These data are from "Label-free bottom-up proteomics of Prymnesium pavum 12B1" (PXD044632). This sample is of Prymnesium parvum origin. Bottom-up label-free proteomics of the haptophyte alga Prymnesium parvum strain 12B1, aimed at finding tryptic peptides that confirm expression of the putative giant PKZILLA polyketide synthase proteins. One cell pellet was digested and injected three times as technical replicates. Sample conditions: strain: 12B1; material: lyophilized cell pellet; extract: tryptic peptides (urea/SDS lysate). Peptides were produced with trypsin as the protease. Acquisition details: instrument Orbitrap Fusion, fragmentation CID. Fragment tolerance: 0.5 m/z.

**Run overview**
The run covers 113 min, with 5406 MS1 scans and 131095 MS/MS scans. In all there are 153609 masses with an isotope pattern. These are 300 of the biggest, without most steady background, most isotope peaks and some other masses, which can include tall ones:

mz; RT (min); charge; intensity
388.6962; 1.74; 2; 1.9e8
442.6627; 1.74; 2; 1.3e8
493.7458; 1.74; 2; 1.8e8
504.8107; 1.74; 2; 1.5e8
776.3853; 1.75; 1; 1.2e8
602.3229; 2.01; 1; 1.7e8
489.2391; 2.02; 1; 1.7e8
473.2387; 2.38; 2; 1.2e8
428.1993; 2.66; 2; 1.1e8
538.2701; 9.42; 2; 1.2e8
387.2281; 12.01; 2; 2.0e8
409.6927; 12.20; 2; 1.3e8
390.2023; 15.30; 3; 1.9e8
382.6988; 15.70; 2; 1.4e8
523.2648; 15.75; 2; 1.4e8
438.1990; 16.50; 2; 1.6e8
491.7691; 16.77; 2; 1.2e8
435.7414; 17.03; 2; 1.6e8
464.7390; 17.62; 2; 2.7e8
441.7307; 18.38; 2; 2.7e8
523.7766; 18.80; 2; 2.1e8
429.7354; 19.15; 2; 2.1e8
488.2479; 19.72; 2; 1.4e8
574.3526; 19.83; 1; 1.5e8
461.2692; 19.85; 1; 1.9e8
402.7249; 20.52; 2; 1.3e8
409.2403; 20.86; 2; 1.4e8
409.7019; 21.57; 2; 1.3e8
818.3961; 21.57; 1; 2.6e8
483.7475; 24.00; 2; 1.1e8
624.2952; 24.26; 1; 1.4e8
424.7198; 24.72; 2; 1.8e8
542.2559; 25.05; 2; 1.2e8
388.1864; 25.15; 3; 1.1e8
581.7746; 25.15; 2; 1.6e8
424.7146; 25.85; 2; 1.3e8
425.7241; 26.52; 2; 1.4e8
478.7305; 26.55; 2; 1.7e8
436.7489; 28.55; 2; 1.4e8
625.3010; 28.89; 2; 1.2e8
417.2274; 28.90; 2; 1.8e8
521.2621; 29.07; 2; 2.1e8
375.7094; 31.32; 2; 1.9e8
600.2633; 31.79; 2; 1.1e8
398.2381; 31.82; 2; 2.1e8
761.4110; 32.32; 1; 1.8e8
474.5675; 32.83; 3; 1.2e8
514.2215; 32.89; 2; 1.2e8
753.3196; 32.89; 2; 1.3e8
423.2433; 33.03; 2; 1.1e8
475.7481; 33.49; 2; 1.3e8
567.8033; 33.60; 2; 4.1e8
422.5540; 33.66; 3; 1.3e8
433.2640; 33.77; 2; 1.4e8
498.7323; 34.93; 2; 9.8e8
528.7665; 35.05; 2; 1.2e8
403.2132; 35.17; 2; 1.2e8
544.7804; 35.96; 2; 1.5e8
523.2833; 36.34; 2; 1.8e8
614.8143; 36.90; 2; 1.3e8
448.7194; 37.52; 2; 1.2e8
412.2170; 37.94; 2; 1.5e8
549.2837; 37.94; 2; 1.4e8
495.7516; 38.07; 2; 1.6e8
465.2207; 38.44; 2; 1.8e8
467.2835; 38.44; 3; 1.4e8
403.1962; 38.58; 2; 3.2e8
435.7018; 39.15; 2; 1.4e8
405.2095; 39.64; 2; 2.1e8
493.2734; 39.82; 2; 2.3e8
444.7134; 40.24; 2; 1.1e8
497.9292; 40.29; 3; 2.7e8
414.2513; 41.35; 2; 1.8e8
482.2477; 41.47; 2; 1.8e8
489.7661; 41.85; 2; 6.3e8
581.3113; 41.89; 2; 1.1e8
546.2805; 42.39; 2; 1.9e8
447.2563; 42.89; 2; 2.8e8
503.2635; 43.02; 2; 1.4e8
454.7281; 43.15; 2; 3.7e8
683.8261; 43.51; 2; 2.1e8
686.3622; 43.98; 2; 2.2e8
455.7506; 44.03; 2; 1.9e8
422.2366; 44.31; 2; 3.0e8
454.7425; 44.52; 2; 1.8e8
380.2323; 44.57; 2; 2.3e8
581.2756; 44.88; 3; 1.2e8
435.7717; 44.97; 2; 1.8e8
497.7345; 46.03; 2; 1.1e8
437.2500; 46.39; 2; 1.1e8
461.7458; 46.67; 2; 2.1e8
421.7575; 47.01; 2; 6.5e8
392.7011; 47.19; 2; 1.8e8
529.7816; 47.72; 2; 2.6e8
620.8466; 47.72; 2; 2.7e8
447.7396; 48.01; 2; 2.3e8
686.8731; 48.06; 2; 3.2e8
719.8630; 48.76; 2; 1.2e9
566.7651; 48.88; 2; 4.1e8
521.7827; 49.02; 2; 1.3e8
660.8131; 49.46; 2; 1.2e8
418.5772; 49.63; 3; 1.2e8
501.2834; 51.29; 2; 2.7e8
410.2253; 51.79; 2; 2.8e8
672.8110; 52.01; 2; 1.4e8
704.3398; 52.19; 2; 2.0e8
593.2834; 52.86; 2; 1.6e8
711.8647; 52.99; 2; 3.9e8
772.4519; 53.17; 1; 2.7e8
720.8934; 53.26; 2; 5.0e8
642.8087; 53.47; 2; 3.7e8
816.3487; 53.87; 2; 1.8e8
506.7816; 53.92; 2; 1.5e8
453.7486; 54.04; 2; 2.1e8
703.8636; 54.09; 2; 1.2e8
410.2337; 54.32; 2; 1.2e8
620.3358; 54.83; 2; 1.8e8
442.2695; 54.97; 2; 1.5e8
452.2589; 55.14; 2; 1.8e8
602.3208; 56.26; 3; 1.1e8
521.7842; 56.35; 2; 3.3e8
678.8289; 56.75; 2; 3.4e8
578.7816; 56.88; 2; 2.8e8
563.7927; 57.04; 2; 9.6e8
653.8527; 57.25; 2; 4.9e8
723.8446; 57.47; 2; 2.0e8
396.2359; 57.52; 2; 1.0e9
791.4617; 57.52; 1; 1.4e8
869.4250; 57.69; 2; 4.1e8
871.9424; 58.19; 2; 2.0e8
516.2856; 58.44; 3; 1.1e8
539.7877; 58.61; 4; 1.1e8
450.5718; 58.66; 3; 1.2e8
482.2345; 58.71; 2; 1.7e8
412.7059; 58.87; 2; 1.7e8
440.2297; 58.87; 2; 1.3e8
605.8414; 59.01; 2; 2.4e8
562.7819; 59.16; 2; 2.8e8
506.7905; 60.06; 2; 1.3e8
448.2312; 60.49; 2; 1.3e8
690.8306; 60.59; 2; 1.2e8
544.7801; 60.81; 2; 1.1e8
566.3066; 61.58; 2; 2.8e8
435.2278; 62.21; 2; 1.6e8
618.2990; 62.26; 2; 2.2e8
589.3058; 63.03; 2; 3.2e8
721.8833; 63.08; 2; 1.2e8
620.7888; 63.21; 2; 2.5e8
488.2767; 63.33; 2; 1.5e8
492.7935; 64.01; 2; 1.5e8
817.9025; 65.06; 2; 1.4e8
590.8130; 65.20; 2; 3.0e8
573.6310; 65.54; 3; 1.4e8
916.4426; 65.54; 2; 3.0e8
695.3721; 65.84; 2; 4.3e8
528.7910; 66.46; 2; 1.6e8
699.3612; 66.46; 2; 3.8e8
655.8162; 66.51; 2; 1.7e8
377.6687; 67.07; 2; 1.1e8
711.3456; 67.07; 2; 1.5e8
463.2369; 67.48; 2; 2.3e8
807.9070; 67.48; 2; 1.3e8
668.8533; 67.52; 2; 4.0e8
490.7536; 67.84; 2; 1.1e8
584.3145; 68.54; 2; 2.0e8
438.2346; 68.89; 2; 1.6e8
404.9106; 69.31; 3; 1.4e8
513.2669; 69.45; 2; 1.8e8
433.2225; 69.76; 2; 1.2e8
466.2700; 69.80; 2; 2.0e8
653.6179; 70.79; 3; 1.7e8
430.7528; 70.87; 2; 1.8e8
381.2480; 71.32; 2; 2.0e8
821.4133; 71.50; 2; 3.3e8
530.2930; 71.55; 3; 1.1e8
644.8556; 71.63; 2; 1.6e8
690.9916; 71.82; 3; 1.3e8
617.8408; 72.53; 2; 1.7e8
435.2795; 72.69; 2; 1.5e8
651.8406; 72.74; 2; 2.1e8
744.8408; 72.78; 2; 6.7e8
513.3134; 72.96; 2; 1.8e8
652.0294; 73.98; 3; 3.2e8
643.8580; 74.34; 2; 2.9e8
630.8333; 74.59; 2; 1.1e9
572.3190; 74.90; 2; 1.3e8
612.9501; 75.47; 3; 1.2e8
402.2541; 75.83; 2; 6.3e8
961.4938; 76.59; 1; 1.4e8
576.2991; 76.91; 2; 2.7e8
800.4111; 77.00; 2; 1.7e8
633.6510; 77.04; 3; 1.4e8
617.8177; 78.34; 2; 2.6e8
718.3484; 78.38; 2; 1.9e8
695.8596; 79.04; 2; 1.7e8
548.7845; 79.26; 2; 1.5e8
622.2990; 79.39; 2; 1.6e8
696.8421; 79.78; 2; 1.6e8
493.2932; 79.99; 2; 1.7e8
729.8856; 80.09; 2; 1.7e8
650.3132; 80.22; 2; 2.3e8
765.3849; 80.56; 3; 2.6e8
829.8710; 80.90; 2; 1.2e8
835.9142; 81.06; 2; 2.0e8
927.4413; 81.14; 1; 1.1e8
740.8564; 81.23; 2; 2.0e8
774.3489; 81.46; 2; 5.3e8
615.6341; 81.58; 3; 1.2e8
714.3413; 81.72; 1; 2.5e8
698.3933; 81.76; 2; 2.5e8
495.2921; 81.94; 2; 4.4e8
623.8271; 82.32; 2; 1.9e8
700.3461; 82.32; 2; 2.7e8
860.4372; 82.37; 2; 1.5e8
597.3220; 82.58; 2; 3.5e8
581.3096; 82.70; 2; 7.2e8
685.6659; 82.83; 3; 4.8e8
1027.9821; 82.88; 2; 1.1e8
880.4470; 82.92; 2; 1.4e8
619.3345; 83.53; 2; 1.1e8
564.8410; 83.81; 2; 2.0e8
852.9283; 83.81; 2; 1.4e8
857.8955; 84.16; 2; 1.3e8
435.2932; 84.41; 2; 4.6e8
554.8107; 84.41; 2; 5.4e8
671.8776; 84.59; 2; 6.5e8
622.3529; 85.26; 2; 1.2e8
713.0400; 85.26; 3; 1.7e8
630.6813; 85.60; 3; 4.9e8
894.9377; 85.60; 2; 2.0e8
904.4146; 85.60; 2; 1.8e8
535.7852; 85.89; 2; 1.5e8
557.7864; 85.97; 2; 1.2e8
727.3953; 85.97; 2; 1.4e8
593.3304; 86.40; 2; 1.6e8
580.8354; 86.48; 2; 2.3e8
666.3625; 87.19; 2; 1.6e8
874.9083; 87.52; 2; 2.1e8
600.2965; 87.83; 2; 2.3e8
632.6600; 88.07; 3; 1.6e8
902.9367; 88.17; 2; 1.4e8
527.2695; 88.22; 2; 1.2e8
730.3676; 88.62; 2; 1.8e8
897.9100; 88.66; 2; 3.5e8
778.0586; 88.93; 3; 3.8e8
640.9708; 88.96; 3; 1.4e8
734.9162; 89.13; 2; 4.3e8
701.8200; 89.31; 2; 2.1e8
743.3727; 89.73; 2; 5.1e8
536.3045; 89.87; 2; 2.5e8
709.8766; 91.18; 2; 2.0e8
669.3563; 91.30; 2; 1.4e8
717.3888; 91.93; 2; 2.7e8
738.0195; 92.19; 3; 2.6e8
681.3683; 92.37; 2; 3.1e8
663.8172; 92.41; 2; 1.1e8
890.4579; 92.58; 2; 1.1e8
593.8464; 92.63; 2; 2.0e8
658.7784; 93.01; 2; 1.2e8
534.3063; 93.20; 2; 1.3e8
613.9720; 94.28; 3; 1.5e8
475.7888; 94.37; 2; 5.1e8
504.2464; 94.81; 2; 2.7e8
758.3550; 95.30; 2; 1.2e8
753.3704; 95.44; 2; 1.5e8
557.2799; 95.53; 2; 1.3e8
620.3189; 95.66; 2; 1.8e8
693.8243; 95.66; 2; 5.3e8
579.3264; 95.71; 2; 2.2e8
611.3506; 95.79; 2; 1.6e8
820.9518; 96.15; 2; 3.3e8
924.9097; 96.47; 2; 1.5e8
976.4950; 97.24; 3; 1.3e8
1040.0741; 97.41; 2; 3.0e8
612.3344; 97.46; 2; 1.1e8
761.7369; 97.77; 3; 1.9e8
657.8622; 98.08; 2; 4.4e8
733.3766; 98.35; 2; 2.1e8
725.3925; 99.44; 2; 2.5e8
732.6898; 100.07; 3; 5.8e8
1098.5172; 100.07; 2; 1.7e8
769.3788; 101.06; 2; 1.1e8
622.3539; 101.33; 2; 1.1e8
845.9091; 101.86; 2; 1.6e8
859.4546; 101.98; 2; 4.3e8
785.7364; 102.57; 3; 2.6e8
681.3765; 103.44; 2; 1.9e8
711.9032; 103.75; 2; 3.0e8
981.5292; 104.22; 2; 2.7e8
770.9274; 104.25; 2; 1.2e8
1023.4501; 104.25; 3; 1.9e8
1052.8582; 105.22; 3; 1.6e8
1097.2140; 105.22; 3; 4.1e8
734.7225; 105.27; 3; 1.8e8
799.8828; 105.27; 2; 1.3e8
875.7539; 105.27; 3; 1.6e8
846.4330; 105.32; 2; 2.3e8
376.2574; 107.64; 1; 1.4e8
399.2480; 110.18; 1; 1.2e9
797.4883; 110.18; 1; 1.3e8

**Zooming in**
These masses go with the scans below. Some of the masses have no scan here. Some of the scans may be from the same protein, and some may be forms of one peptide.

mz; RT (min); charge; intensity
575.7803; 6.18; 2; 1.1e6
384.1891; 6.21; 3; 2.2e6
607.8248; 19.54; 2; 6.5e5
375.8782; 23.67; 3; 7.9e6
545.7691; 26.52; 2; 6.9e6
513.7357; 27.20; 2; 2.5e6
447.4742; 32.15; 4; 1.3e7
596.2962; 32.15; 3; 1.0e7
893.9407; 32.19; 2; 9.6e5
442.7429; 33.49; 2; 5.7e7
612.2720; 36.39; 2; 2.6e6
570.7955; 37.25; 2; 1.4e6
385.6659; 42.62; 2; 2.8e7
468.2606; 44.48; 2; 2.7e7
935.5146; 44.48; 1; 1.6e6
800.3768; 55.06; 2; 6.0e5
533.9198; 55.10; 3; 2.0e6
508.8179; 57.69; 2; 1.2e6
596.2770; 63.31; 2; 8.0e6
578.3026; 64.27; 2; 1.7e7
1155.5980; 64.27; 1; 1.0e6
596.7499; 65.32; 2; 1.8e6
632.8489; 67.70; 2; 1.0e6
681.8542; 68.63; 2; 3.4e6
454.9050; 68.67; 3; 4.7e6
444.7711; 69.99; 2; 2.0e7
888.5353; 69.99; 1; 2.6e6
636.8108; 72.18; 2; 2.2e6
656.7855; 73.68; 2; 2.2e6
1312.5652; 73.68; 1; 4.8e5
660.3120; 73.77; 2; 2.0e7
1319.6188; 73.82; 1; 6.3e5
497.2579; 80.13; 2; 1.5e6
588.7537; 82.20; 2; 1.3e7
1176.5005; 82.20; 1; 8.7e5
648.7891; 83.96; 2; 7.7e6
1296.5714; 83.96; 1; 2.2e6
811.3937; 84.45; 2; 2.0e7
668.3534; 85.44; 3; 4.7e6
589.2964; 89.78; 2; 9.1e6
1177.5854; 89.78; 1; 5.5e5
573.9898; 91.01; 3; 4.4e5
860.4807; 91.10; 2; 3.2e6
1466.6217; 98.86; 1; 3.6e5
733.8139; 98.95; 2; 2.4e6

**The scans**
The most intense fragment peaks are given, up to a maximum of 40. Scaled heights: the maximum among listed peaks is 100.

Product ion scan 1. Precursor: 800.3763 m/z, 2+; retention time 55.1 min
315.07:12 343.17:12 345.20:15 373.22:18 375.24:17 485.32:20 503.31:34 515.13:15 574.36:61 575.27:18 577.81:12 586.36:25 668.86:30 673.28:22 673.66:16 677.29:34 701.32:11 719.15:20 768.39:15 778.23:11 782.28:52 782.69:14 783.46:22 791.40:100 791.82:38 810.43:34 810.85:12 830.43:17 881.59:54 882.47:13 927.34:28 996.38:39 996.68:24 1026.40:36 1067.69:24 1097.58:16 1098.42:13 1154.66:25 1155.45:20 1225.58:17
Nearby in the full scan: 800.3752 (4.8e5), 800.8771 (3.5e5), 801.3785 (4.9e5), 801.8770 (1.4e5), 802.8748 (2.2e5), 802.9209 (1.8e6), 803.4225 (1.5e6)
Peptide call: MDQASADAHVASALGR
Probability: 99%
Fragment assignments:
- 345.20: y3
- 375.24: b3
- 485.32: y5-18
- 503.31: y5
- 515.13: b5-18
- 574.36: y6
- 575.27: y6 13C
- 577.81: y12(2+)
- 586.36: b6-18
- 673.28: y7
- 677.29: y14(2+)
- 701.32: b7-18
- 719.15: b7
- 791.40: prec-18(2+)
- 810.43: y8
- 881.59: y9
- 882.47: y9 13C
- 927.34: b9
- 996.38: y10
- 1026.40: b10
- 1067.69: y11
- 1097.58: b11
- 1098.42: b11 13C
- 1154.66: y12
- 1225.58: y13

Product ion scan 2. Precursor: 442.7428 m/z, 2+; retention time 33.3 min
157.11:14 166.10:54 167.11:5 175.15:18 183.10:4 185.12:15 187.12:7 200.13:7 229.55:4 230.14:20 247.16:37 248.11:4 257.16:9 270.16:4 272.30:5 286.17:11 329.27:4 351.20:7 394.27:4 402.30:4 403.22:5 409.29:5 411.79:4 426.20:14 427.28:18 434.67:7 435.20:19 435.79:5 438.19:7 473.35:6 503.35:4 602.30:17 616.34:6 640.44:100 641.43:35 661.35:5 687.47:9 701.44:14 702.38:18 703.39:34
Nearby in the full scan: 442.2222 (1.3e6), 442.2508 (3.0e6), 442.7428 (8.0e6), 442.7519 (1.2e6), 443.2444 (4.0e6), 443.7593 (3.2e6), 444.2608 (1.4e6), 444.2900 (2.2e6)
Peptide call: LALEADPR
Probability: 45%
Fragment assignments:
- 157.11: a2 or y1-18
- 175.15: y1
- 185.12: b2
- 270.16: a3
- 272.30: y2
- 409.29: b4-18
- 427.28: b4

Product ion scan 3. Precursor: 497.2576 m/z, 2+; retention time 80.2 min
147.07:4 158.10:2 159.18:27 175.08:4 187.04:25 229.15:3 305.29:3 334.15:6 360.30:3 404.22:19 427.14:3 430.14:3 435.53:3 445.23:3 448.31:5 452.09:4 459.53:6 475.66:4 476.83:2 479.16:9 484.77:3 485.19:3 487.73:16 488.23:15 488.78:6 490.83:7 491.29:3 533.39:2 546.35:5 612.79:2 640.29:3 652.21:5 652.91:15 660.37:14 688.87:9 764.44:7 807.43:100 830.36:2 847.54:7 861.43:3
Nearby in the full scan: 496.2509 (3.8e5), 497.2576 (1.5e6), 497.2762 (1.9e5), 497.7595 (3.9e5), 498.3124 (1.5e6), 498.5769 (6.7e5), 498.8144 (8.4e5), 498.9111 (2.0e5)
Peptide call: SVFNWNVK
Probability: 85%
Fragment assignments:
- 147.07: y1
- 187.04: b2
- 229.15: y2-17
- 334.15: b3
- 360.30: y3
- 404.22: y6(2+)
- 430.14: b4-18
- 448.31: b4
- 488.23: prec-18(2+)
- 546.35: y4
- 660.37: y5
- 807.43: y6
- 830.36: b7-17
- 847.54: b7

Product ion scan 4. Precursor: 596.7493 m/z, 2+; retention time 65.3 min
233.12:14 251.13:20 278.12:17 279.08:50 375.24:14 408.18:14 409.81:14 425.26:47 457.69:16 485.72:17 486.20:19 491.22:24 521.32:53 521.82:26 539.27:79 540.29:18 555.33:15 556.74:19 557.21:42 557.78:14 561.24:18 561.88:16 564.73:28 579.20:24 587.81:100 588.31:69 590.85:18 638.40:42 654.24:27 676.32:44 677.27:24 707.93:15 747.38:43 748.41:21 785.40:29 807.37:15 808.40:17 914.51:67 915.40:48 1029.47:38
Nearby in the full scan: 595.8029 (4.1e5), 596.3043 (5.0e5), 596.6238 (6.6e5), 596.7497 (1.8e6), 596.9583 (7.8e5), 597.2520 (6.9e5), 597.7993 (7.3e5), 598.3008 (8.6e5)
Peptide call: YDEM(ox)VNFMK
Probability: 99%
Fragment assignments:
- 251.13: a2
- 278.12: y2
- 279.08: b2
- 408.18: b3
- 425.26: y3
- 457.69: y7(2+)
- 539.27: y4
- 540.29: y4 13C
- 555.33: b4
- 587.81: prec-18(2+)
- 638.40: y5
- 654.24: b5
- 785.40: y6
- 914.51: y7
- 1029.47: y8

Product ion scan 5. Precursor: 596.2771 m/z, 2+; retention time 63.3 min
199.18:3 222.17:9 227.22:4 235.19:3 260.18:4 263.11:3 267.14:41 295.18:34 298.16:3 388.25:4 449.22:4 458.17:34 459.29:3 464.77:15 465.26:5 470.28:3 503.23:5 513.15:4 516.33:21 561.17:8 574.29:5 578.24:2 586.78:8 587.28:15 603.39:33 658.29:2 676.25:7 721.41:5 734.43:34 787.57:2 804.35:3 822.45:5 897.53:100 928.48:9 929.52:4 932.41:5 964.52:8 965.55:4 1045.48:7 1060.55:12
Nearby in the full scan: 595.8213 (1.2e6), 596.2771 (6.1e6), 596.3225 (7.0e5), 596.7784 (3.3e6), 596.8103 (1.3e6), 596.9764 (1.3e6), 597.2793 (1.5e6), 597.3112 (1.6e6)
Peptide call: MYYMSGAQIK
Probability: 99%
Fragment assignments:
- 260.18: y2
- 267.14: a2
- 295.18: b2
- 388.25: y3
- 449.22: y8(2+)
- 458.17: b3
- 459.29: y4
- 516.33: y5
- 561.17: a4
- 587.28: prec-18(2+)
- 603.39: y6
- 658.29: b5-18
- 676.25: b5
- 734.43: y7
- 804.35: b7
- 897.53: y8
- 932.41: b8
- 1045.48: b9
- 1060.55: y9

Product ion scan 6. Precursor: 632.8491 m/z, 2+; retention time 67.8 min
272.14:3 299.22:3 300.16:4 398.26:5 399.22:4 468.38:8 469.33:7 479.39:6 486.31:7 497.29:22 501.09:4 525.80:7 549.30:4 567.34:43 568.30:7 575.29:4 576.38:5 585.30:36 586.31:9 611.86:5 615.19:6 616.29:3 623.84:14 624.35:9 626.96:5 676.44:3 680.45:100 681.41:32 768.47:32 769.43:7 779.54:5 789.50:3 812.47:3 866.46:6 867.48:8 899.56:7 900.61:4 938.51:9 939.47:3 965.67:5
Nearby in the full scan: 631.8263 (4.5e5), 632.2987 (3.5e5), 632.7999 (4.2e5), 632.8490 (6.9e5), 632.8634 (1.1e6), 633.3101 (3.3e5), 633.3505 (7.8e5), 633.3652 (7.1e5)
Peptide call: GVGIAVPGNVEPR
Probability: 60%
Fragment assignments:
- 272.14: y2
- 299.22: a4
- 398.26: b5
- 479.39: b6-18
- 497.29: b6
- 576.38: b7-18
- 623.84: prec-18(2+)
- 768.47: y7
- 769.43: y7 13C
- 867.48: y8
- 938.51: y9
- 939.47: y9 13C

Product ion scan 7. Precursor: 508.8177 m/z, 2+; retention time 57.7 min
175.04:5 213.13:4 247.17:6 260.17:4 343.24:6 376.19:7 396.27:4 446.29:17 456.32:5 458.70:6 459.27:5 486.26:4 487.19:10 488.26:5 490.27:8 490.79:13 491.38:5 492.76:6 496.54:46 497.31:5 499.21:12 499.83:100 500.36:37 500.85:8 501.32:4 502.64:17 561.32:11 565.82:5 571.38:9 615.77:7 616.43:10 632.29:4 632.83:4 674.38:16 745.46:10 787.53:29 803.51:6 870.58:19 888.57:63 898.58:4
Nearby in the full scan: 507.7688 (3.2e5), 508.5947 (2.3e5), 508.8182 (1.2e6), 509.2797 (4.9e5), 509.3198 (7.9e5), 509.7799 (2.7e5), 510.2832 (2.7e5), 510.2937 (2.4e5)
Peptide call: KTIIDSVIK
Probability: 99%
Fragment assignments:
- 213.13: b2-17
- 260.17: y2
- 343.24: b3
- 446.29: y4
- 456.32: b4
- 499.83: prec-18(2+)
- 561.32: y5
- 571.38: b5
- 674.38: y6
- 787.53: y7
- 870.58: b8
- 888.57: y8

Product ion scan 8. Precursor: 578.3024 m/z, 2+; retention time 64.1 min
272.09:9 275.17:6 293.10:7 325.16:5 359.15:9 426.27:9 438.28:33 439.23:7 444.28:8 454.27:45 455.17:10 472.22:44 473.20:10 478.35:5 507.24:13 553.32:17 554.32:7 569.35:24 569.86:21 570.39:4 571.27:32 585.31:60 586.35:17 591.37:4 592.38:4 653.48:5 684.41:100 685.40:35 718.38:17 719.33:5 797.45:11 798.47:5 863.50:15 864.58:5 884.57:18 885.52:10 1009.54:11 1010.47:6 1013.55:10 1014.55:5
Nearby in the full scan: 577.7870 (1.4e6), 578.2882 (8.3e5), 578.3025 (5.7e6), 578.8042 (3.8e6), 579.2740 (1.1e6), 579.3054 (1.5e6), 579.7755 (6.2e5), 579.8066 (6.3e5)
Peptide call: AAESIVFYQK
Probability: 99%
Fragment assignments:
- 272.09: b3
- 275.17: y2
- 359.15: b4
- 438.28: y3
- 439.23: y3 13C
- 444.28: a5
- 454.27: b5-18
- 455.17: b5-18 13C
- 472.22: b5
- 473.20: b5 13C
- 507.24: y8(2+)
- 553.32: b6-18
- 569.35: prec-18(2+)
- 571.27: b6
- 585.31: y4
- 586.35: y4 13C
- 684.41: y5
- 685.40: y5 13C
- 718.38: b7
- 719.33: b7 13C
- 797.45: y6
- 798.47: y6 13C
- 863.50: b8-18
- 864.58: b8-18 13C
- 884.57: y7
- 885.52: y7 13C
- 1009.54: b9
- 1010.47: b9 13C
- 1013.55: y8
- 1014.55: y8 13C

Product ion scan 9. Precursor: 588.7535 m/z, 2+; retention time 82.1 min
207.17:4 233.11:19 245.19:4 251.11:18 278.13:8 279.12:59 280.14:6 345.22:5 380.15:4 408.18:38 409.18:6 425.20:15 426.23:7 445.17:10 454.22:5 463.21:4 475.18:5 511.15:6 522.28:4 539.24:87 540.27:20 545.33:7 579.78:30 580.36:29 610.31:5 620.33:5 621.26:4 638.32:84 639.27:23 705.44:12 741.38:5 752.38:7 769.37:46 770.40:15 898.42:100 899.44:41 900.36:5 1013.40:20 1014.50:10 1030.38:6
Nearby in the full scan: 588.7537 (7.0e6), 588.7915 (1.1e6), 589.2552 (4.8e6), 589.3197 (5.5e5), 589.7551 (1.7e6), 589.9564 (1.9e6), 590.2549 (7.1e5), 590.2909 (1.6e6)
Against scan 4, this peptide measures about 15.99 Da lighter. Recurring here: that scan's b2, b3, y2, y3, y4 and y5. Shifted by that mass: that scan's y6 to 769.37, y7 to 898.42, y8 to 1013.40.
Peptide call: YDEMVNFMK
Probability: 99%
Fragment assignments:
- 251.11: a2
- 278.13: y2
- 279.12: b2
- 380.15: a3
- 408.18: b3
- 409.18: b3 13C
- 425.20: y3
- 511.15: a4
- 522.28: y4-17
- 539.24: y4
- 540.27: y4 13C
- 579.78: prec-18(2+)
- 610.31: a5
- 638.32: y5
- 639.27: y5 13C
- 769.37: y6
- 770.40: y6 13C
- 898.42: y7
- 1013.40: y8
- 1014.50: y8 13C
- 1030.38: b8

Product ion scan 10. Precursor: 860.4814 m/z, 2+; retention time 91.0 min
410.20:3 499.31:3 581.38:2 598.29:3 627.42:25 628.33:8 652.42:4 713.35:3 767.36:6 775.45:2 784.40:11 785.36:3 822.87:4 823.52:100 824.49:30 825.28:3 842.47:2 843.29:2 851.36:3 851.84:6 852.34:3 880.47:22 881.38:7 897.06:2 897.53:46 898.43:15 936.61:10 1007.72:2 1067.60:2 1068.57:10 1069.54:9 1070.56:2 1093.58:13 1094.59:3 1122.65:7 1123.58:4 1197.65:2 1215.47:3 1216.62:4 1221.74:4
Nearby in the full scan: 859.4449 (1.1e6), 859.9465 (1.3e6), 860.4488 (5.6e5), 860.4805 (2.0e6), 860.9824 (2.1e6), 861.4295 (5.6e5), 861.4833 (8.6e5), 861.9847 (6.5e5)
Peptide call: AANLEVDAIPVPANVVK
Probability: 90%
Fragment assignments:
- 499.31: b5
- 581.38: b6-17
- 598.29: b6
- 627.42: y6
- 628.33: y6 13C
- 713.35: b7
- 767.36: b8-17
- 784.40: b8
- 785.36: b8 13C
- 823.52: y8
- 824.49: y8 13C
- 880.47: b9-17
- 881.38: b9-17 13C
- 897.53: b9
- 898.43: b9 13C
- 936.61: y9
- 1007.72: y10
- 1093.58: b11
- 1094.59: b11 13C
- 1122.65: y11
- 1123.58: y11 13C
- 1221.74: y12

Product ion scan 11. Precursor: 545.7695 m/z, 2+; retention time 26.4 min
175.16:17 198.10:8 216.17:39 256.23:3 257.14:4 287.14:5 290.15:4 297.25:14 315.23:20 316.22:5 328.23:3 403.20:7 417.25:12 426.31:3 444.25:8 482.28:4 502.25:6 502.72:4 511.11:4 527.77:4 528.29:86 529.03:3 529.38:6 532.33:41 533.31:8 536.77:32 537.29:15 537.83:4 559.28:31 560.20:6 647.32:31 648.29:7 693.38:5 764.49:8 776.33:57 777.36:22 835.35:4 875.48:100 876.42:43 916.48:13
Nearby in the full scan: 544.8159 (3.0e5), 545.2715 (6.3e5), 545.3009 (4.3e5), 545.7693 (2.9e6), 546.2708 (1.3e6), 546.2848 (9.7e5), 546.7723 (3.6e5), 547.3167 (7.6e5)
Peptide call: SKVEDELDR
Probability: 99%
Fragment assignments:
- 175.16: y1
- 198.10: b2-18
- 216.17: b2
- 287.14: a3
- 290.15: y2
- 297.25: b3-18
- 315.23: b3
- 403.20: y3
- 426.31: b4-18
- 444.25: b4
- 502.25: y8(2+)
- 532.33: y4
- 533.31: y4 13C
- 536.77: prec-18(2+)
- 559.28: b5
- 560.20: b5 13C
- 647.32: y5
- 648.29: y5 13C
- 776.33: y6
- 777.36: y6 13C
- 875.48: y7
- 876.42: y7 13C
- 916.48: b8

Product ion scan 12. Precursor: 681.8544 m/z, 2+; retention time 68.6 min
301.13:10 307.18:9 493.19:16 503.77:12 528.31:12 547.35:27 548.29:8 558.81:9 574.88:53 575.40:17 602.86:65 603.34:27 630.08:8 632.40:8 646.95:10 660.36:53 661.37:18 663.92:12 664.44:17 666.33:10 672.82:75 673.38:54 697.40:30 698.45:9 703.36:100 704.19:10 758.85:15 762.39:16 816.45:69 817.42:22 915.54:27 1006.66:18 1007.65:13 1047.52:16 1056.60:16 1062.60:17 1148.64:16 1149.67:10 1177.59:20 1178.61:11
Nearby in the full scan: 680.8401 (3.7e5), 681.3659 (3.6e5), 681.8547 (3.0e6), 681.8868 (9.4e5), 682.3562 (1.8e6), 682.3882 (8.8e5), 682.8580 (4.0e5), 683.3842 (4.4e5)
Peptide call: GKDFVLPIGEC(cam)K
Probability: 99%
Fragment assignments:
- 301.13: b3
- 307.18: y2
- 493.19: y4
- 547.35: b5
- 548.29: b5 13C
- 632.40: a6
- 660.36: b6
- 661.37: b6 13C
- 672.82: prec-18(2+)
- 703.36: y6
- 704.19: y6 13C
- 816.45: y7
- 817.42: y7 13C
- 915.54: y8
- 1056.60: b10
- 1062.60: y9
- 1177.59: y10
- 1178.61: y10 13C

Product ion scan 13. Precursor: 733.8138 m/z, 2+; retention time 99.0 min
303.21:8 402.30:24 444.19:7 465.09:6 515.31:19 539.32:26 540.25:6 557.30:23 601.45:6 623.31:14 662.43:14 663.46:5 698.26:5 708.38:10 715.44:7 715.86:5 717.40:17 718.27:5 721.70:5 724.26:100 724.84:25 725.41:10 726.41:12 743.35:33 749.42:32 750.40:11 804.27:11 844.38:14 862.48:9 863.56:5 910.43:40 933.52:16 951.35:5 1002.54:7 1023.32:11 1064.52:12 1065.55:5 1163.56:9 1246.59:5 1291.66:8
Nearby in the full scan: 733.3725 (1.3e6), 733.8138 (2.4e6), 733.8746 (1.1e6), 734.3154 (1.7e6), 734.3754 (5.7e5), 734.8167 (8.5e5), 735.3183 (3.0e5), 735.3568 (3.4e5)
Peptide call: DNLTLWTSADEDS
Probability: 99%
Fragment assignments:
- 444.19: b4
- 465.09: y4
- 539.32: b5-18
- 557.30: b5
- 623.31: y6
- 715.44: a6
- 724.26: y7
- 724.84: prec-18(2+)
- 726.41: b6-17
- 743.35: b6
- 844.38: b7
- 910.43: y8
- 1002.54: b9
- 1023.32: y9
- 1246.59: b11

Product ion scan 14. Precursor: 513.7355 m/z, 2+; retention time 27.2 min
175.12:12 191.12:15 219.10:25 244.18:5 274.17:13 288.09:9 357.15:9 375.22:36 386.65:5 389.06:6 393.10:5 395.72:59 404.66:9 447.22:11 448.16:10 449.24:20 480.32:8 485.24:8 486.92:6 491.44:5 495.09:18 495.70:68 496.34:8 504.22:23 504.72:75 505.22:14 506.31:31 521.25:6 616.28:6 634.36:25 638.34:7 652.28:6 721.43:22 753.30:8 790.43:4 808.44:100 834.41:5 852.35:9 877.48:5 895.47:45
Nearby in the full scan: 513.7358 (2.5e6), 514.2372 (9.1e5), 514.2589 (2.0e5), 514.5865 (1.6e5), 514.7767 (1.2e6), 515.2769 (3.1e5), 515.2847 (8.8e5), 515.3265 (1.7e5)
Peptide call: MSSSQMTVR
Probability: 99%
Fragment assignments:
- 175.12: y1
- 191.12: a2
- 219.10: b2
- 274.17: y2
- 288.09: b3-18
- 357.15: y3-18
- 375.22: y3
- 393.10: b4
- 395.72: y7-18(2+)
- 404.66: y7(2+)
- 504.22: b5-17
- 504.72: prec-18(2+)
- 506.31: y4
- 521.25: b5
- 616.28: y5-18
- 634.36: y5
- 652.28: b6
- 721.43: y6
- 753.30: b7
- 790.43: y7-18
- 808.44: y7
- 834.41: b8-18
- 852.35: b8
- 877.48: y8-18
- 895.47: y8

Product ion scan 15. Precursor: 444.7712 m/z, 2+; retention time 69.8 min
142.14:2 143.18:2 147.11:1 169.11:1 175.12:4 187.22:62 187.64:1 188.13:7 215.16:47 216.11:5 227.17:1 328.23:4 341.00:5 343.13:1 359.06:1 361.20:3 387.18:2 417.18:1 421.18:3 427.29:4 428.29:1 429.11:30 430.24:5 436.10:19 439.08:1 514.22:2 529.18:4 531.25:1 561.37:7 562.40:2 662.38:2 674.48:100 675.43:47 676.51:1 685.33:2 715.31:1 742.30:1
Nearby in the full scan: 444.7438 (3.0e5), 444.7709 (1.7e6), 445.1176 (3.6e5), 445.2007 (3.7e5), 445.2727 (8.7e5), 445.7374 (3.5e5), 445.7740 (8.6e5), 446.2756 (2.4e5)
Against scan 7, the neutral mass is about 128.09 Da lighter. The peaks in common include that scan's y5 and y6. Shifted by that mass: that scan's b3 to 215.16 (b2 here), b4 to 328.23 (b3 here).
Peptide call: TIIDSVIK
Probability: 95%
Fragment assignments:
- 187.22: a2
- 215.16: b2
- 328.23: b3
- 436.10: prec-18(2+)
- 561.37: y5
- 562.40: y5 13C
- 674.48: y6
- 675.43: y6 13C

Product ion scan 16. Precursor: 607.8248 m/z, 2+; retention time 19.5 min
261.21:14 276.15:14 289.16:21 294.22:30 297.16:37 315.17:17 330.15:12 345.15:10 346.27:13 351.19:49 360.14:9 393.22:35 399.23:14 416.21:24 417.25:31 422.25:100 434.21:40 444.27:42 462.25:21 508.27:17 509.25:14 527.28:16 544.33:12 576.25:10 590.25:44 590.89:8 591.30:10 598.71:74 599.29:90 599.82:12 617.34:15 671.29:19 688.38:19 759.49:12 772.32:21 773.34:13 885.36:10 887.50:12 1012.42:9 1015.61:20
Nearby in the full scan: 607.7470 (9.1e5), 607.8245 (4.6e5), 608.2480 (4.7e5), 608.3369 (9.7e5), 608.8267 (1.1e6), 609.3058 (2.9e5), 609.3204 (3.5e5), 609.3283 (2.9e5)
Peptide call: AQQQAASIAAQK
Probability: 99%
Fragment assignments:
- 346.27: y3
- 399.23: y4-18
- 417.25: y4
- 444.27: y9(2+)
- 508.27: y10(2+)
- 527.28: b5
- 599.29: prec-18(2+)
- 617.34: y6
- 688.38: y7
- 759.49: y8
- 887.50: y9
- 1015.61: y10

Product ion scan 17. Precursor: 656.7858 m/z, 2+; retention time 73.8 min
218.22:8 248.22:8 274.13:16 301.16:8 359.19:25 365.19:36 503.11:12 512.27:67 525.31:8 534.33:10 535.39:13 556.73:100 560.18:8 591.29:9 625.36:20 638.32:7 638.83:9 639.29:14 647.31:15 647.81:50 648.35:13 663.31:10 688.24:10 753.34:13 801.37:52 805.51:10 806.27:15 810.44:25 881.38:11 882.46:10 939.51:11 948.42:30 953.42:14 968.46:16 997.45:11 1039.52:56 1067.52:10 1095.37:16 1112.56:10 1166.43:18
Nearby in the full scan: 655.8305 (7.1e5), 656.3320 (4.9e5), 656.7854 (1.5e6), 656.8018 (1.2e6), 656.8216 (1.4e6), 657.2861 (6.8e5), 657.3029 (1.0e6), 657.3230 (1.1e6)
Peptide call: (ac)-GSEDEQIFM(ox)AK
Probability: 99%
Fragment assignments:
- 218.22: y2
- 365.19: y3
- 512.27: y4
- 560.18: b5
- 625.36: y5
- 647.81: prec-18(2+)
- 688.24: b6
- 753.34: y6
- 801.37: b7
- 882.46: y7
- 948.42: b8
- 997.45: y8
- 1095.37: b9
- 1166.43: b10

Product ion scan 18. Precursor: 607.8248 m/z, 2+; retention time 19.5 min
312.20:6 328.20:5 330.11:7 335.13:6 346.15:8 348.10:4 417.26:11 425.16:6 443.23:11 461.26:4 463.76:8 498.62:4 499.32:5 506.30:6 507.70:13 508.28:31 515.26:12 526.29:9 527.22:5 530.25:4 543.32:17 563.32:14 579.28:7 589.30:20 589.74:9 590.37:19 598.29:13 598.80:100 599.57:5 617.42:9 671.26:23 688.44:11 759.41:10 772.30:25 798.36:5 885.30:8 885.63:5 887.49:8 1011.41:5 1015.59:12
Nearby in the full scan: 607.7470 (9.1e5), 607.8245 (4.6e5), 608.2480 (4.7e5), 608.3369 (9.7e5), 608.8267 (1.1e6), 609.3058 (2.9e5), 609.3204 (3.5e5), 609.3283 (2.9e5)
The same precursor as scan 16 and at about the same time. Recurring here: scan 16's y3, y4, y6, y7, y8, y9, y10 and y10(2+).
Peptide call: AQQQAASIAAQK
Probability: 99%
Fragment assignments:
- 346.15: y3
- 417.26: y4
- 499.32: a5
- 508.28: y10(2+)
- 527.22: b5
- 530.25: y5
- 563.32: y11-18(2+)
- 598.29: b6
- 598.80: prec-18(2+)
- 617.42: y6
- 688.44: y7
- 759.41: y8
- 798.36: b8
- 887.49: y9
- 1015.59: y10

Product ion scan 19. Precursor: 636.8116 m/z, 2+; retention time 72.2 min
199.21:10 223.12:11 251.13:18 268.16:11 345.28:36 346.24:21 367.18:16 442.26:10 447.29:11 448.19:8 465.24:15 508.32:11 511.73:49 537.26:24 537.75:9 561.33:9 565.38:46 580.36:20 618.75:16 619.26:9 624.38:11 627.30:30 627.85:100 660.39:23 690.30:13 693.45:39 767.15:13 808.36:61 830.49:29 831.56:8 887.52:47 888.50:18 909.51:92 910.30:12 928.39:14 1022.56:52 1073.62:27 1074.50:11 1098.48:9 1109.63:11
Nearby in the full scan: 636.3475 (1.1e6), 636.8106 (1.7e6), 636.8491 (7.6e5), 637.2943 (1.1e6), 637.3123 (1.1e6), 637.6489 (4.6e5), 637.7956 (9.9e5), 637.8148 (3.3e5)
Peptide call: YSLTDQGYGLR
Probability: 99%
Fragment assignments:
- 223.12: a2
- 251.13: b2
- 345.28: y3
- 447.29: b4-18
- 465.24: b4
- 508.32: y4
- 511.73: y9(2+)
- 565.38: y5
- 580.36: b5
- 627.85: prec-18(2+)
- 690.30: b6-18
- 693.45: y6
- 808.36: y7
- 909.51: y8
- 928.39: b8
- 1022.56: y9
- 1098.48: b10
- 1109.63: y10

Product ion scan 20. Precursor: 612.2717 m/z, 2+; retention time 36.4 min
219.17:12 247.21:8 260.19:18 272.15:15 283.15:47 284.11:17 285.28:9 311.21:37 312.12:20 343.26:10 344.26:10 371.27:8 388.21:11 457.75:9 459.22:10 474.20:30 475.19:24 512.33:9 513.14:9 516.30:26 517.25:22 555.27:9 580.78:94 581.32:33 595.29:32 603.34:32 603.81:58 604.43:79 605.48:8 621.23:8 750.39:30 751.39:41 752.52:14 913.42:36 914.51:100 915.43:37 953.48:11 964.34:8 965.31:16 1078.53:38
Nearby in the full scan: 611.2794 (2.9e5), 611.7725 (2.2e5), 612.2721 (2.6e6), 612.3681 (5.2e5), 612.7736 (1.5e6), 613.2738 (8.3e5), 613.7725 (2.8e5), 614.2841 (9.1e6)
Relative to scan 5, this peptide measures about 31.99 Da heavier. The peaks in common include scan 5's y2, y3, y4 and y5. Shifted by that mass: scan 5's b8 to 964.34.
Peptide call: M(ox)YYM(ox)SGAQIK
Probability: 99%
Fragment assignments:
- 260.19: y2
- 283.15: a2
- 311.21: b2
- 371.27: y3-17
- 388.21: y3
- 459.22: y4
- 474.20: b3
- 516.30: y5
- 621.23: b4
- 750.39: y7
- 913.42: y8
- 964.34: b8

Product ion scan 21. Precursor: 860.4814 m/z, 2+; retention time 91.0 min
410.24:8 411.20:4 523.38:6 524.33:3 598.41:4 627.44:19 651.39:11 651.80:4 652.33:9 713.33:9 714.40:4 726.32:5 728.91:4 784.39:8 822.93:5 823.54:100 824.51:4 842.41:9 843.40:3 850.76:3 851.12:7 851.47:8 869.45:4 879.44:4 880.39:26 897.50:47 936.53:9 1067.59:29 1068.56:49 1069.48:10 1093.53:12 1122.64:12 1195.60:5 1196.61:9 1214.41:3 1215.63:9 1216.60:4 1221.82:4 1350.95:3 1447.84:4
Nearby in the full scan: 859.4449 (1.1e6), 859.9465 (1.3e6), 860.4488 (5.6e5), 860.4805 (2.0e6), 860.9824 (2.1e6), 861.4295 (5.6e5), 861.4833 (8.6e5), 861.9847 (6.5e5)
Same precursor as scan 10 and at about the same time. Recurring here: scan 10's b8, b9, b11, y6, y8, y9, y11 and y12.
Peptide call: AANLEVDAIPVPANVVK
Probability: 99%
Fragment assignments:
- 598.41: b6
- 627.44: y6
- 713.33: b7
- 714.40: b7 13C
- 726.32: y7
- 784.39: b8
- 823.54: y8
- 824.51: y8 13C
- 851.47: prec-18(2+)
- 869.45: a9
- 879.44: b9-18
- 880.39: b9-17
- 897.50: b9
- 936.53: y9
- 1093.53: b11
- 1122.64: y11
- 1221.82: y12

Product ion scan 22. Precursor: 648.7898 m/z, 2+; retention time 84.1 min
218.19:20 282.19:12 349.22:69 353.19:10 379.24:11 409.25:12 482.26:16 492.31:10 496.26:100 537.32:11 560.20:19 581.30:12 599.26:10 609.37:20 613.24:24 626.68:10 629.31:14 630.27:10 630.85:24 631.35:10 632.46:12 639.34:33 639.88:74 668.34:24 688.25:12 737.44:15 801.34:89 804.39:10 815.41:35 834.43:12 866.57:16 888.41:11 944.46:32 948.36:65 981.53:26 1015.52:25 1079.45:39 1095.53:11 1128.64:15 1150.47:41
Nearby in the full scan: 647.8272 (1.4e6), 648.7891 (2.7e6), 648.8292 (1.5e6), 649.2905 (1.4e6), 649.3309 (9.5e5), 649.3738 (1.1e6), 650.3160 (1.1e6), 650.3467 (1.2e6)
Against scan 17, this peptide measures about 15.99 Da lighter. Shared peaks include that scan's b5, b6, b7, b8 and y2. Moved by the same mass: that scan's b9 to 1079.45, b10 to 1150.47, y3 to 349.22, y4 to 496.26, y5 to 609.37.
Peptide call: (ac)-GSEDEQIFMAK
Probability: 99%
Fragment assignments:
- 218.19: y2
- 349.22: y3
- 482.26: y8-18(2+)
- 496.26: y4
- 560.20: b5
- 599.26: y10(2+)
- 609.37: y5
- 639.88: prec-18(2+)
- 688.25: b6
- 737.44: y6
- 801.34: b7
- 866.57: y7
- 948.36: b8
- 981.53: y8
- 1079.45: b9
- 1150.47: b10

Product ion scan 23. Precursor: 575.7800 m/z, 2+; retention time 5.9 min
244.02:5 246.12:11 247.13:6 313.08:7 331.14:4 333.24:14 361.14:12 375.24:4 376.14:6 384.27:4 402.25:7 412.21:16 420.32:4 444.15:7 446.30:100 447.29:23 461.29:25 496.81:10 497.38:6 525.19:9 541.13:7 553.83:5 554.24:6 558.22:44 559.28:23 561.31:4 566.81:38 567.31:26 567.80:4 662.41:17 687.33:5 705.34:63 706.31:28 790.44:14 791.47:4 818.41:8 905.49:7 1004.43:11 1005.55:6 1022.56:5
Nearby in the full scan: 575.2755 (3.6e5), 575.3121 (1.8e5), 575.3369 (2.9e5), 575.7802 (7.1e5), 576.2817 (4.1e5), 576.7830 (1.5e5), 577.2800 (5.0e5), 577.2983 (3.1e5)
Peptide call: TGSDKTDIGEK
Probability: 99%
Fragment assignments:
- 246.12: b3
- 333.24: y3
- 361.14: b4
- 446.30: y4
- 447.29: y4 13C
- 461.29: a5
- 496.81: y9(2+)
- 525.19: y10(2+)
- 561.31: y5
- 566.81: prec-18(2+)
- 662.41: y6
- 687.33: b7-18
- 705.34: b7
- 706.31: b7 13C
- 790.44: y7
- 791.47: y7 13C
- 818.41: b8
- 905.49: y8
- 1004.43: b10
- 1005.55: b10 13C

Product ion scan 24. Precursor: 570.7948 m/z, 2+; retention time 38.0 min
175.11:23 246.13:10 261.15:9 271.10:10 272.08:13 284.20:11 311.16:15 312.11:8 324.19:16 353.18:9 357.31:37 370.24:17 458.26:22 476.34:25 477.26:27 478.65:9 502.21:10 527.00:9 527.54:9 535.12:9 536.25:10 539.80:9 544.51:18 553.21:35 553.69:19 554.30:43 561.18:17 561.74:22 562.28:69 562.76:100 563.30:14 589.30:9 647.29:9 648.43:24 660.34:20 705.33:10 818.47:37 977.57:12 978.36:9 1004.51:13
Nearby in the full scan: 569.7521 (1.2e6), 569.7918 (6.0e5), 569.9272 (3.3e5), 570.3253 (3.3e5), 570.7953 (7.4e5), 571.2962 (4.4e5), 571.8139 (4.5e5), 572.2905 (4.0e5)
Peptide call: unidentified

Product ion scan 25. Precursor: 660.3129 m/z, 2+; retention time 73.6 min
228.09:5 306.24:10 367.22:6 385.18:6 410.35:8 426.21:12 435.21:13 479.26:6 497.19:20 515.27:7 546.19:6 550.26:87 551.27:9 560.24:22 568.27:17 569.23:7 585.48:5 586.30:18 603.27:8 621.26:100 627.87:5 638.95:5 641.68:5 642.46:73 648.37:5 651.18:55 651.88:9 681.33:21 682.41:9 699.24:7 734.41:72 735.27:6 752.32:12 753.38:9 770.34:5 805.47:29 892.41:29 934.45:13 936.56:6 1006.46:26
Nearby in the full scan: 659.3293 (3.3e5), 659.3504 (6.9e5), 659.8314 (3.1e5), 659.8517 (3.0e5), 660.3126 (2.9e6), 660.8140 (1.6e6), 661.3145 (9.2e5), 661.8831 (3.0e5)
Peptide call: EALNSALADEMR
Probability: 99%
Fragment assignments:
- 306.24: y2
- 410.35: b4-18
- 435.21: y3
- 497.19: b5-18
- 515.27: b5
- 550.26: y4
- 551.27: y4 13C
- 560.24: y10(2+)
- 568.27: b6-18
- 586.30: b6
- 603.27: y5-18
- 621.26: y5
- 651.18: prec-18(2+)
- 681.33: b7-18
- 682.41: b7-18 13C
- 699.24: b7
- 734.41: y6
- 735.27: y6 13C
- 752.32: b8-18
- 770.34: b8
- 805.47: y7
- 892.41: y8
- 1006.46: y9

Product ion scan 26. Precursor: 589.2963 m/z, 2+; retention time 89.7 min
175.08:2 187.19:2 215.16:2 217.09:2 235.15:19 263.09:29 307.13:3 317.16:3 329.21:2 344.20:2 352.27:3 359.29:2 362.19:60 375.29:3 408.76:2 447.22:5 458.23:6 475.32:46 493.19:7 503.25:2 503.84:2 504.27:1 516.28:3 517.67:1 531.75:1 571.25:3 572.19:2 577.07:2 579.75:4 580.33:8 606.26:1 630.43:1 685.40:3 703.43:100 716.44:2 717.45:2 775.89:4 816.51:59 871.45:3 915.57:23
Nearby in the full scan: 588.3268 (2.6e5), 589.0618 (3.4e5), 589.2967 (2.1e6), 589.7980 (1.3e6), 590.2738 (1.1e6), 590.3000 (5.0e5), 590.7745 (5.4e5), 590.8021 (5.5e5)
Against scan 12, this peptide measures about 185.12 Da lighter. The peaks in common include that scan's y2, y4, y6, y7 and y8. Moved by the same mass: that scan's b5 to 362.19 (b3 here), b6 to 475.32 (b4 here), b10 to 871.45 (b8 here).
Peptide call: DFVLPIGEC(cam)K
Probability: 99%
Fragment assignments:
- 235.15: a2
- 263.09: b2
- 307.13: y2
- 344.20: b3-18
- 352.27: y6(2+)
- 362.19: b3
- 408.76: y7(2+)
- 447.22: a4
- 475.32: b4
- 493.19: y4
- 580.33: prec-18(2+)
- 703.43: y6
- 816.51: y7
- 871.45: b8
- 915.57: y8

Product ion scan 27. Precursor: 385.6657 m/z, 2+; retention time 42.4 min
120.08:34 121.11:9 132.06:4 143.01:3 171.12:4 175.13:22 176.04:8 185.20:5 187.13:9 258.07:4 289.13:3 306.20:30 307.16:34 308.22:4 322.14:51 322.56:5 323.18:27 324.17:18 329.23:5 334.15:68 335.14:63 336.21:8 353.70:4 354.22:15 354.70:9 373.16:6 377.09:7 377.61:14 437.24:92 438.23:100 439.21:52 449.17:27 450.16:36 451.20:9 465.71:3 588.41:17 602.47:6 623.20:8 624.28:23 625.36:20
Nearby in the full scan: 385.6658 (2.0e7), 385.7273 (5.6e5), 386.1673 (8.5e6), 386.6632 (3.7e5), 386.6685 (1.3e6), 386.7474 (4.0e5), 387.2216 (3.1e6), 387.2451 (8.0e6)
Peptide call: no reliable match

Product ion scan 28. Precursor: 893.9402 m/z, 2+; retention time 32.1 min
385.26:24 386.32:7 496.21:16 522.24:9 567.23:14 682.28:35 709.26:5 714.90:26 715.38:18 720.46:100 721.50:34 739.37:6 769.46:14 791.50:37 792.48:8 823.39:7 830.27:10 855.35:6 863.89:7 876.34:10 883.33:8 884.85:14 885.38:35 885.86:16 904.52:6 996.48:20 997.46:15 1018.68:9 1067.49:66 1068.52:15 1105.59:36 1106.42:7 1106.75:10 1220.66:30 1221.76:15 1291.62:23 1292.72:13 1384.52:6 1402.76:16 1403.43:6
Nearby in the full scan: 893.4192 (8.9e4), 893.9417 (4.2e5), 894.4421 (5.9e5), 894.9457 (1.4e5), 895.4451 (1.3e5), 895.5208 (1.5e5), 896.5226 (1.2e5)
Peptide call: AATDHADSNLAPTHPIR
Probability: 99%
Fragment assignments:
- 385.26: y3
- 386.32: y3 13C
- 496.21: b5
- 522.24: y4
- 567.23: b6
- 682.28: b7
- 714.90: y13(2+)
- 720.46: y6
- 721.50: y6 13C
- 769.46: b8
- 791.50: y7
- 792.48: y7 13C
- 823.39: y15(2+)
- 855.35: a9
- 883.33: b9
- 885.38: prec-18(2+)
- 904.52: y8
- 996.48: b10
- 997.46: b10 13C
- 1018.68: y9
- 1067.49: b11
- 1068.52: b11 13C
- 1105.59: y10
- 1106.42: y10 13C
- 1220.66: y11
- 1221.76: y11 13C
- 1291.62: y12
- 1292.72: y12 13C
- 1384.52: b14-18
- 1402.76: b14

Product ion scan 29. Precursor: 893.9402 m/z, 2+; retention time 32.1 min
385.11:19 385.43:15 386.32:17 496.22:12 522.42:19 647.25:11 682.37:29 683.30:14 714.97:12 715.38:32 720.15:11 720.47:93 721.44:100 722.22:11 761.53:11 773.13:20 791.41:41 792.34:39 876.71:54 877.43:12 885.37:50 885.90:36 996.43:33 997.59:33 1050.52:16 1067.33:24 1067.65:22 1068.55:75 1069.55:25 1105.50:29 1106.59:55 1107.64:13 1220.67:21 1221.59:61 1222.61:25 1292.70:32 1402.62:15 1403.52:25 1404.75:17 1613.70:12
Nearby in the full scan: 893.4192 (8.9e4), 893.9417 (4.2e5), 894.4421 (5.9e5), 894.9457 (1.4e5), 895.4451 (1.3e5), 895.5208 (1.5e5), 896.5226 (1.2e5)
Same precursor as scan 28 and at about the same time. The peaks in common include that scan's b14, y3, y4, y6, y7, y10, y11 and y13(2+).
Peptide call: AATDHADSNLAPTHPIR
Probability: 99%
Fragment assignments:
- 385.11: y3
- 496.22: b5
- 522.42: y4
- 682.37: b7
- 683.30: b7 13C
- 714.97: y13(2+)
- 720.47: y6
- 791.41: y7
- 885.37: prec-18(2+)
- 885.90: prec-17(2+)
- 996.43: b10
- 1050.52: b11-17
- 1067.33: b11
- 1105.50: y10
- 1220.67: y11
- 1402.62: b14

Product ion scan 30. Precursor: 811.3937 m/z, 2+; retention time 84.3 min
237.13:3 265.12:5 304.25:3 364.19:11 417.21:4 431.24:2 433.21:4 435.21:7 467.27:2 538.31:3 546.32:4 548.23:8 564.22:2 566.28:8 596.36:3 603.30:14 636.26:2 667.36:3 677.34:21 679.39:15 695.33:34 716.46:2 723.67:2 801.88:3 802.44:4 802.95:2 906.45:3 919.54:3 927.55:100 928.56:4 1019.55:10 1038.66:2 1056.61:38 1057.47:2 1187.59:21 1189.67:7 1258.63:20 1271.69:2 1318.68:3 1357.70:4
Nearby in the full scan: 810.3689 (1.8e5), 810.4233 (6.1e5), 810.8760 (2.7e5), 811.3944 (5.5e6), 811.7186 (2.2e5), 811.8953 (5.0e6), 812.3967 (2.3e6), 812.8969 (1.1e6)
Peptide call: TYVAMEPNLGLEER
Probability: 99%
Fragment assignments:
- 237.13: a2
- 265.12: b2
- 304.25: y2
- 364.19: b3
- 417.21: b4-18
- 433.21: y3
- 435.21: b4
- 538.31: a5
- 546.32: y4
- 548.23: b5-18
- 566.28: b5
- 603.30: y5
- 667.36: a6
- 677.34: b6-18
- 679.39: y12(2+)
- 695.33: b6
- 716.46: y6
- 802.44: prec-18(2+)
- 906.45: b8
- 927.55: y8
- 928.56: y8 13C
- 1019.55: b9
- 1038.66: y9-18
- 1056.61: y9
- 1057.47: y9 13C
- 1187.59: y10
- 1189.67: b11
- 1258.63: y11
- 1318.68: b12
- 1357.70: y12

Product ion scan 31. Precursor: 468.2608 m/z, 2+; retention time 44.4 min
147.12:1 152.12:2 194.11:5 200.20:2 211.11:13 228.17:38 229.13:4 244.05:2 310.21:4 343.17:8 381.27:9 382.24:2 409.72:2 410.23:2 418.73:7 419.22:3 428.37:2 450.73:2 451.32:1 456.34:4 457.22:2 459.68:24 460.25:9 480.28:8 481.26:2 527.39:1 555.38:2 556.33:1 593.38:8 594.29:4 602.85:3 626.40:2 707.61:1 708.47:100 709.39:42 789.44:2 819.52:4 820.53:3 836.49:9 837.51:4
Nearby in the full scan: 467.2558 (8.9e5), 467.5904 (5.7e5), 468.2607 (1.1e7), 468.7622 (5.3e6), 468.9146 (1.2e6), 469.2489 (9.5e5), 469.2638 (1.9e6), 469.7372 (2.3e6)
Peptide call: VQDIVAYK
Probability: 99%
Fragment assignments:
- 147.12: y1
- 200.20: a2
- 211.11: b2-17
- 228.17: b2
- 310.21: y2
- 343.17: b3
- 381.27: y3
- 382.24: y3 13C
- 409.72: y7-18(2+)
- 418.73: y7(2+)
- 456.34: b4
- 457.22: b4 13C
- 480.28: y4
- 481.26: y4 13C
- 555.38: b5
- 593.38: y5
- 594.29: y5 13C
- 626.40: b6
- 708.47: y6
- 709.39: y6 13C
- 789.44: b7
- 819.52: y7-17
- 836.49: y7
- 837.51: y7 13C

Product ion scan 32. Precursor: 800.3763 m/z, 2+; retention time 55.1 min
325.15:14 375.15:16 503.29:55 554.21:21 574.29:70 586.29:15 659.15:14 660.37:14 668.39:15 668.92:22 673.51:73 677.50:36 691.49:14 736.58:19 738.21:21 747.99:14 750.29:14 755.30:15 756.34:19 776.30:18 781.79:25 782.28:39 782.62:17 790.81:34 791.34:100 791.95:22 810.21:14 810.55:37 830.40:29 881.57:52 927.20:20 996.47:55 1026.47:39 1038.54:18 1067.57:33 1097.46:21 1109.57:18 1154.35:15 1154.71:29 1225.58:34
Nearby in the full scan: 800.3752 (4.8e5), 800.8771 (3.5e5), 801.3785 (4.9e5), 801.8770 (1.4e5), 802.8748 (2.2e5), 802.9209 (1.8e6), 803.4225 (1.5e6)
The same precursor as scan 1 and at about the same time. Shared peaks include scan 1's y7, y8, y9, y10, y11, y12, y13 and y14(2+).
Peptide call: MDQASADAHVASALGR
Probability: 99%
Fragment assignments:
- 375.15: b3
- 503.29: y5
- 574.29: y6
- 586.29: b6-18
- 673.51: y7
- 677.50: y14(2+)
- 791.34: prec-18(2+)
- 810.55: y8
- 881.57: y9
- 927.20: b9
- 996.47: y10
- 1026.47: b10
- 1067.57: y11
- 1097.46: b11
- 1154.71: y12
- 1225.58: y13

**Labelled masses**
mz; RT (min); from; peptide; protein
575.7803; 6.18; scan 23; TGSDKTDIGEK; 14-3-3 domain-containing protein (A0AB34K6X7)
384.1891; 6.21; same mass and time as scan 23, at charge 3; TGSDKTDIGEK; 14-3-3 domain-containing protein (A0AB34K6X7)
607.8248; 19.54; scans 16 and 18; AQQQAASIAAQK; Uncharacterized protein (A0AB34JCJ8)
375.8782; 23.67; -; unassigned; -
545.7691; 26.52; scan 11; SKVEDELDR; 14-3-3 domain-containing protein (A0AB34K6X7)
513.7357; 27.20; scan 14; MSSSQMTVR; Pyruvate dehydrogenase E1 component subunit beta (A0AB34JWF9)
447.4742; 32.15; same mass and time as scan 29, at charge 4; AATDHADSNLAPTHPIR; 14-3-3 domain-containing protein (A0AB34K6X7)
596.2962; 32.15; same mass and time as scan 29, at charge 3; AATDHADSNLAPTHPIR; 14-3-3 domain-containing protein (A0AB34K6X7)
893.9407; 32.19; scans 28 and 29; AATDHADSNLAPTHPIR; 14-3-3 domain-containing protein (A0AB34K6X7)
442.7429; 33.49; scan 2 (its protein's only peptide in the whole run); LALEADPR (only a guess); RCC1-like domain-containing protein (A0AB34ISP7), if the peptide is right (rests on one peptide)
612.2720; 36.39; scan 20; M(ox)YYM(ox)SGAQIK; Pyruvate dehydrogenase E1 component subunit beta (A0AB34JWF9)
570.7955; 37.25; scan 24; unassigned; -
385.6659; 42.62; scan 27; unassigned; -
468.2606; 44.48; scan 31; VQDIVAYK; 14-3-3 domain-containing protein (A0AB34K6X7)
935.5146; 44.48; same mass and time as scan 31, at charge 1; VQDIVAYK; 14-3-3 domain-containing protein (A0AB34K6X7)
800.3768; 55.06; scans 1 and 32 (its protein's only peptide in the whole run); MDQASADAHVASALGR; 3-hydroxyacyl-CoA dehydrogenase (A0AB34JVU8) (rests on one peptide)
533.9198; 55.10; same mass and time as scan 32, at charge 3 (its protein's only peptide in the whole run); MDQASADAHVASALGR; 3-hydroxyacyl-CoA dehydrogenase (A0AB34JVU8) (rests on one peptide)
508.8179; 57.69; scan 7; KTIIDSVIK; Pyruvate dehydrogenase E1 component subunit beta (A0AB34JWF9)
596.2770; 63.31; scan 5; MYYMSGAQIK; Pyruvate dehydrogenase E1 component subunit beta (A0AB34JWF9)
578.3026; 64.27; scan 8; AAESIVFYQK; 14-3-3 domain-containing protein (A0AB34K6X7)
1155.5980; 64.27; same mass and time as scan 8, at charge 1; AAESIVFYQK; 14-3-3 domain-containing protein (A0AB34K6X7)
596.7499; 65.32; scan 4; YDEM(ox)VNFMK; 14-3-3 domain-containing protein (A0AB34K6X7)
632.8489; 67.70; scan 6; GVGIAVPGNVEPR (uncertain); Carbohydrate kinase PfkB domain-containing protein (A0AB34IQC9), if the peptide is right
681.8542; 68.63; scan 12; GKDFVLPIGEC(cam)K; Pyruvate dehydrogenase E1 component subunit beta (A0AB34JWF9)
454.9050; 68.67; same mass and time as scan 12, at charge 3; GKDFVLPIGEC(cam)K; Pyruvate dehydrogenase E1 component subunit beta (A0AB34JWF9)
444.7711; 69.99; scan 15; TIIDSVIK; Pyruvate dehydrogenase E1 component subunit beta (A0AB34JWF9)
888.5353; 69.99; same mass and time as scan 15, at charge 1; TIIDSVIK; Pyruvate dehydrogenase E1 component subunit beta (A0AB34JWF9)
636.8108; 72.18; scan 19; YSLTDQGYGLR; Signal peptidase complex subunit 3 (A0AB34IK80)
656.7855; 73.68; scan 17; (ac)-GSEDEQIFM(ox)AK; 14-3-3 domain-containing protein (A0AB34K6X7)
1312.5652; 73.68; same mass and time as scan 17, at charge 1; (ac)-GSEDEQIFM(ox)AK; 14-3-3 domain-containing protein (A0AB34K6X7)
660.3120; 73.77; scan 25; EALNSALADEMR; Pyruvate dehydrogenase E1 component subunit beta (A0AB34JWF9)
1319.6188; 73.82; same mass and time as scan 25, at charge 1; EALNSALADEMR; Pyruvate dehydrogenase E1 component subunit beta (A0AB34JWF9)
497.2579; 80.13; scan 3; SVFNWNVK; Signal peptidase complex subunit 3 (A0AB34IK80)
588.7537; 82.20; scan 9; YDEMVNFMK; 14-3-3 domain-containing protein (A0AB34K6X7)
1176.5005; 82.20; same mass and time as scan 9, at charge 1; YDEMVNFMK; 14-3-3 domain-containing protein (A0AB34K6X7)
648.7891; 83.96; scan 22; (ac)-GSEDEQIFMAK; 14-3-3 domain-containing protein (A0AB34K6X7)
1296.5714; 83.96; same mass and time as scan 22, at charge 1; (ac)-GSEDEQIFMAK; 14-3-3 domain-containing protein (A0AB34K6X7)
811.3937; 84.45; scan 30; TYVAMEPNLGLEER; 14-3-3 domain-containing protein (A0AB34K6X7)
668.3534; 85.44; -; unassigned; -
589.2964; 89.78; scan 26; DFVLPIGEC(cam)K; Pyruvate dehydrogenase E1 component subunit beta (A0AB34JWF9)
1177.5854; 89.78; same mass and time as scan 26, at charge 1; DFVLPIGEC(cam)K; Pyruvate dehydrogenase E1 component subunit beta (A0AB34JWF9)
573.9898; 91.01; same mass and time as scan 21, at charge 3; AANLEVDAIPVPANVVK; Pyruvate dehydrogenase E1 component subunit beta (A0AB34JWF9)
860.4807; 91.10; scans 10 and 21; AANLEVDAIPVPANVVK; Pyruvate dehydrogenase E1 component subunit beta (A0AB34JWF9)
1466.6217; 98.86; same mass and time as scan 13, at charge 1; DNLTLWTSADEDS; 14-3-3 domain-containing protein (A0AB34K6X7)
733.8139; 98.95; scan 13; DNLTLWTSADEDS; 14-3-3 domain-containing protein (A0AB34K6X7)

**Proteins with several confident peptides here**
- Scans 3 and 19: 2 peptides of Signal peptidase complex subunit 3 (AB1Y20_011820, A0AB34IK80). These scans cover residues 71-78 and 122-132 of its 168 residues.
- Scans 4, 8, 9, 11, 13, 17, 22, 23, 28, 29, 30 and 31: 9 peptides of 14-3-3 domain-containing protein (AB1Y20_000121, A0AB34K6X7). These scans cover residues 2-12, 20-42, 79-95, 117-126, 140-150, 157-173 and 229-241 of its 241 residues.
- Scans 5, 7, 10, 12, 14, 15, 20, 21, 25 and 26: 8 peptides of Pyruvate dehydrogenase E1 component subunit beta (AB1Y20_019886, A0AB34JWF9). These scans cover residues 24-44, 126-135, 214-225, 273-281 and 331-347 of its 357 residues.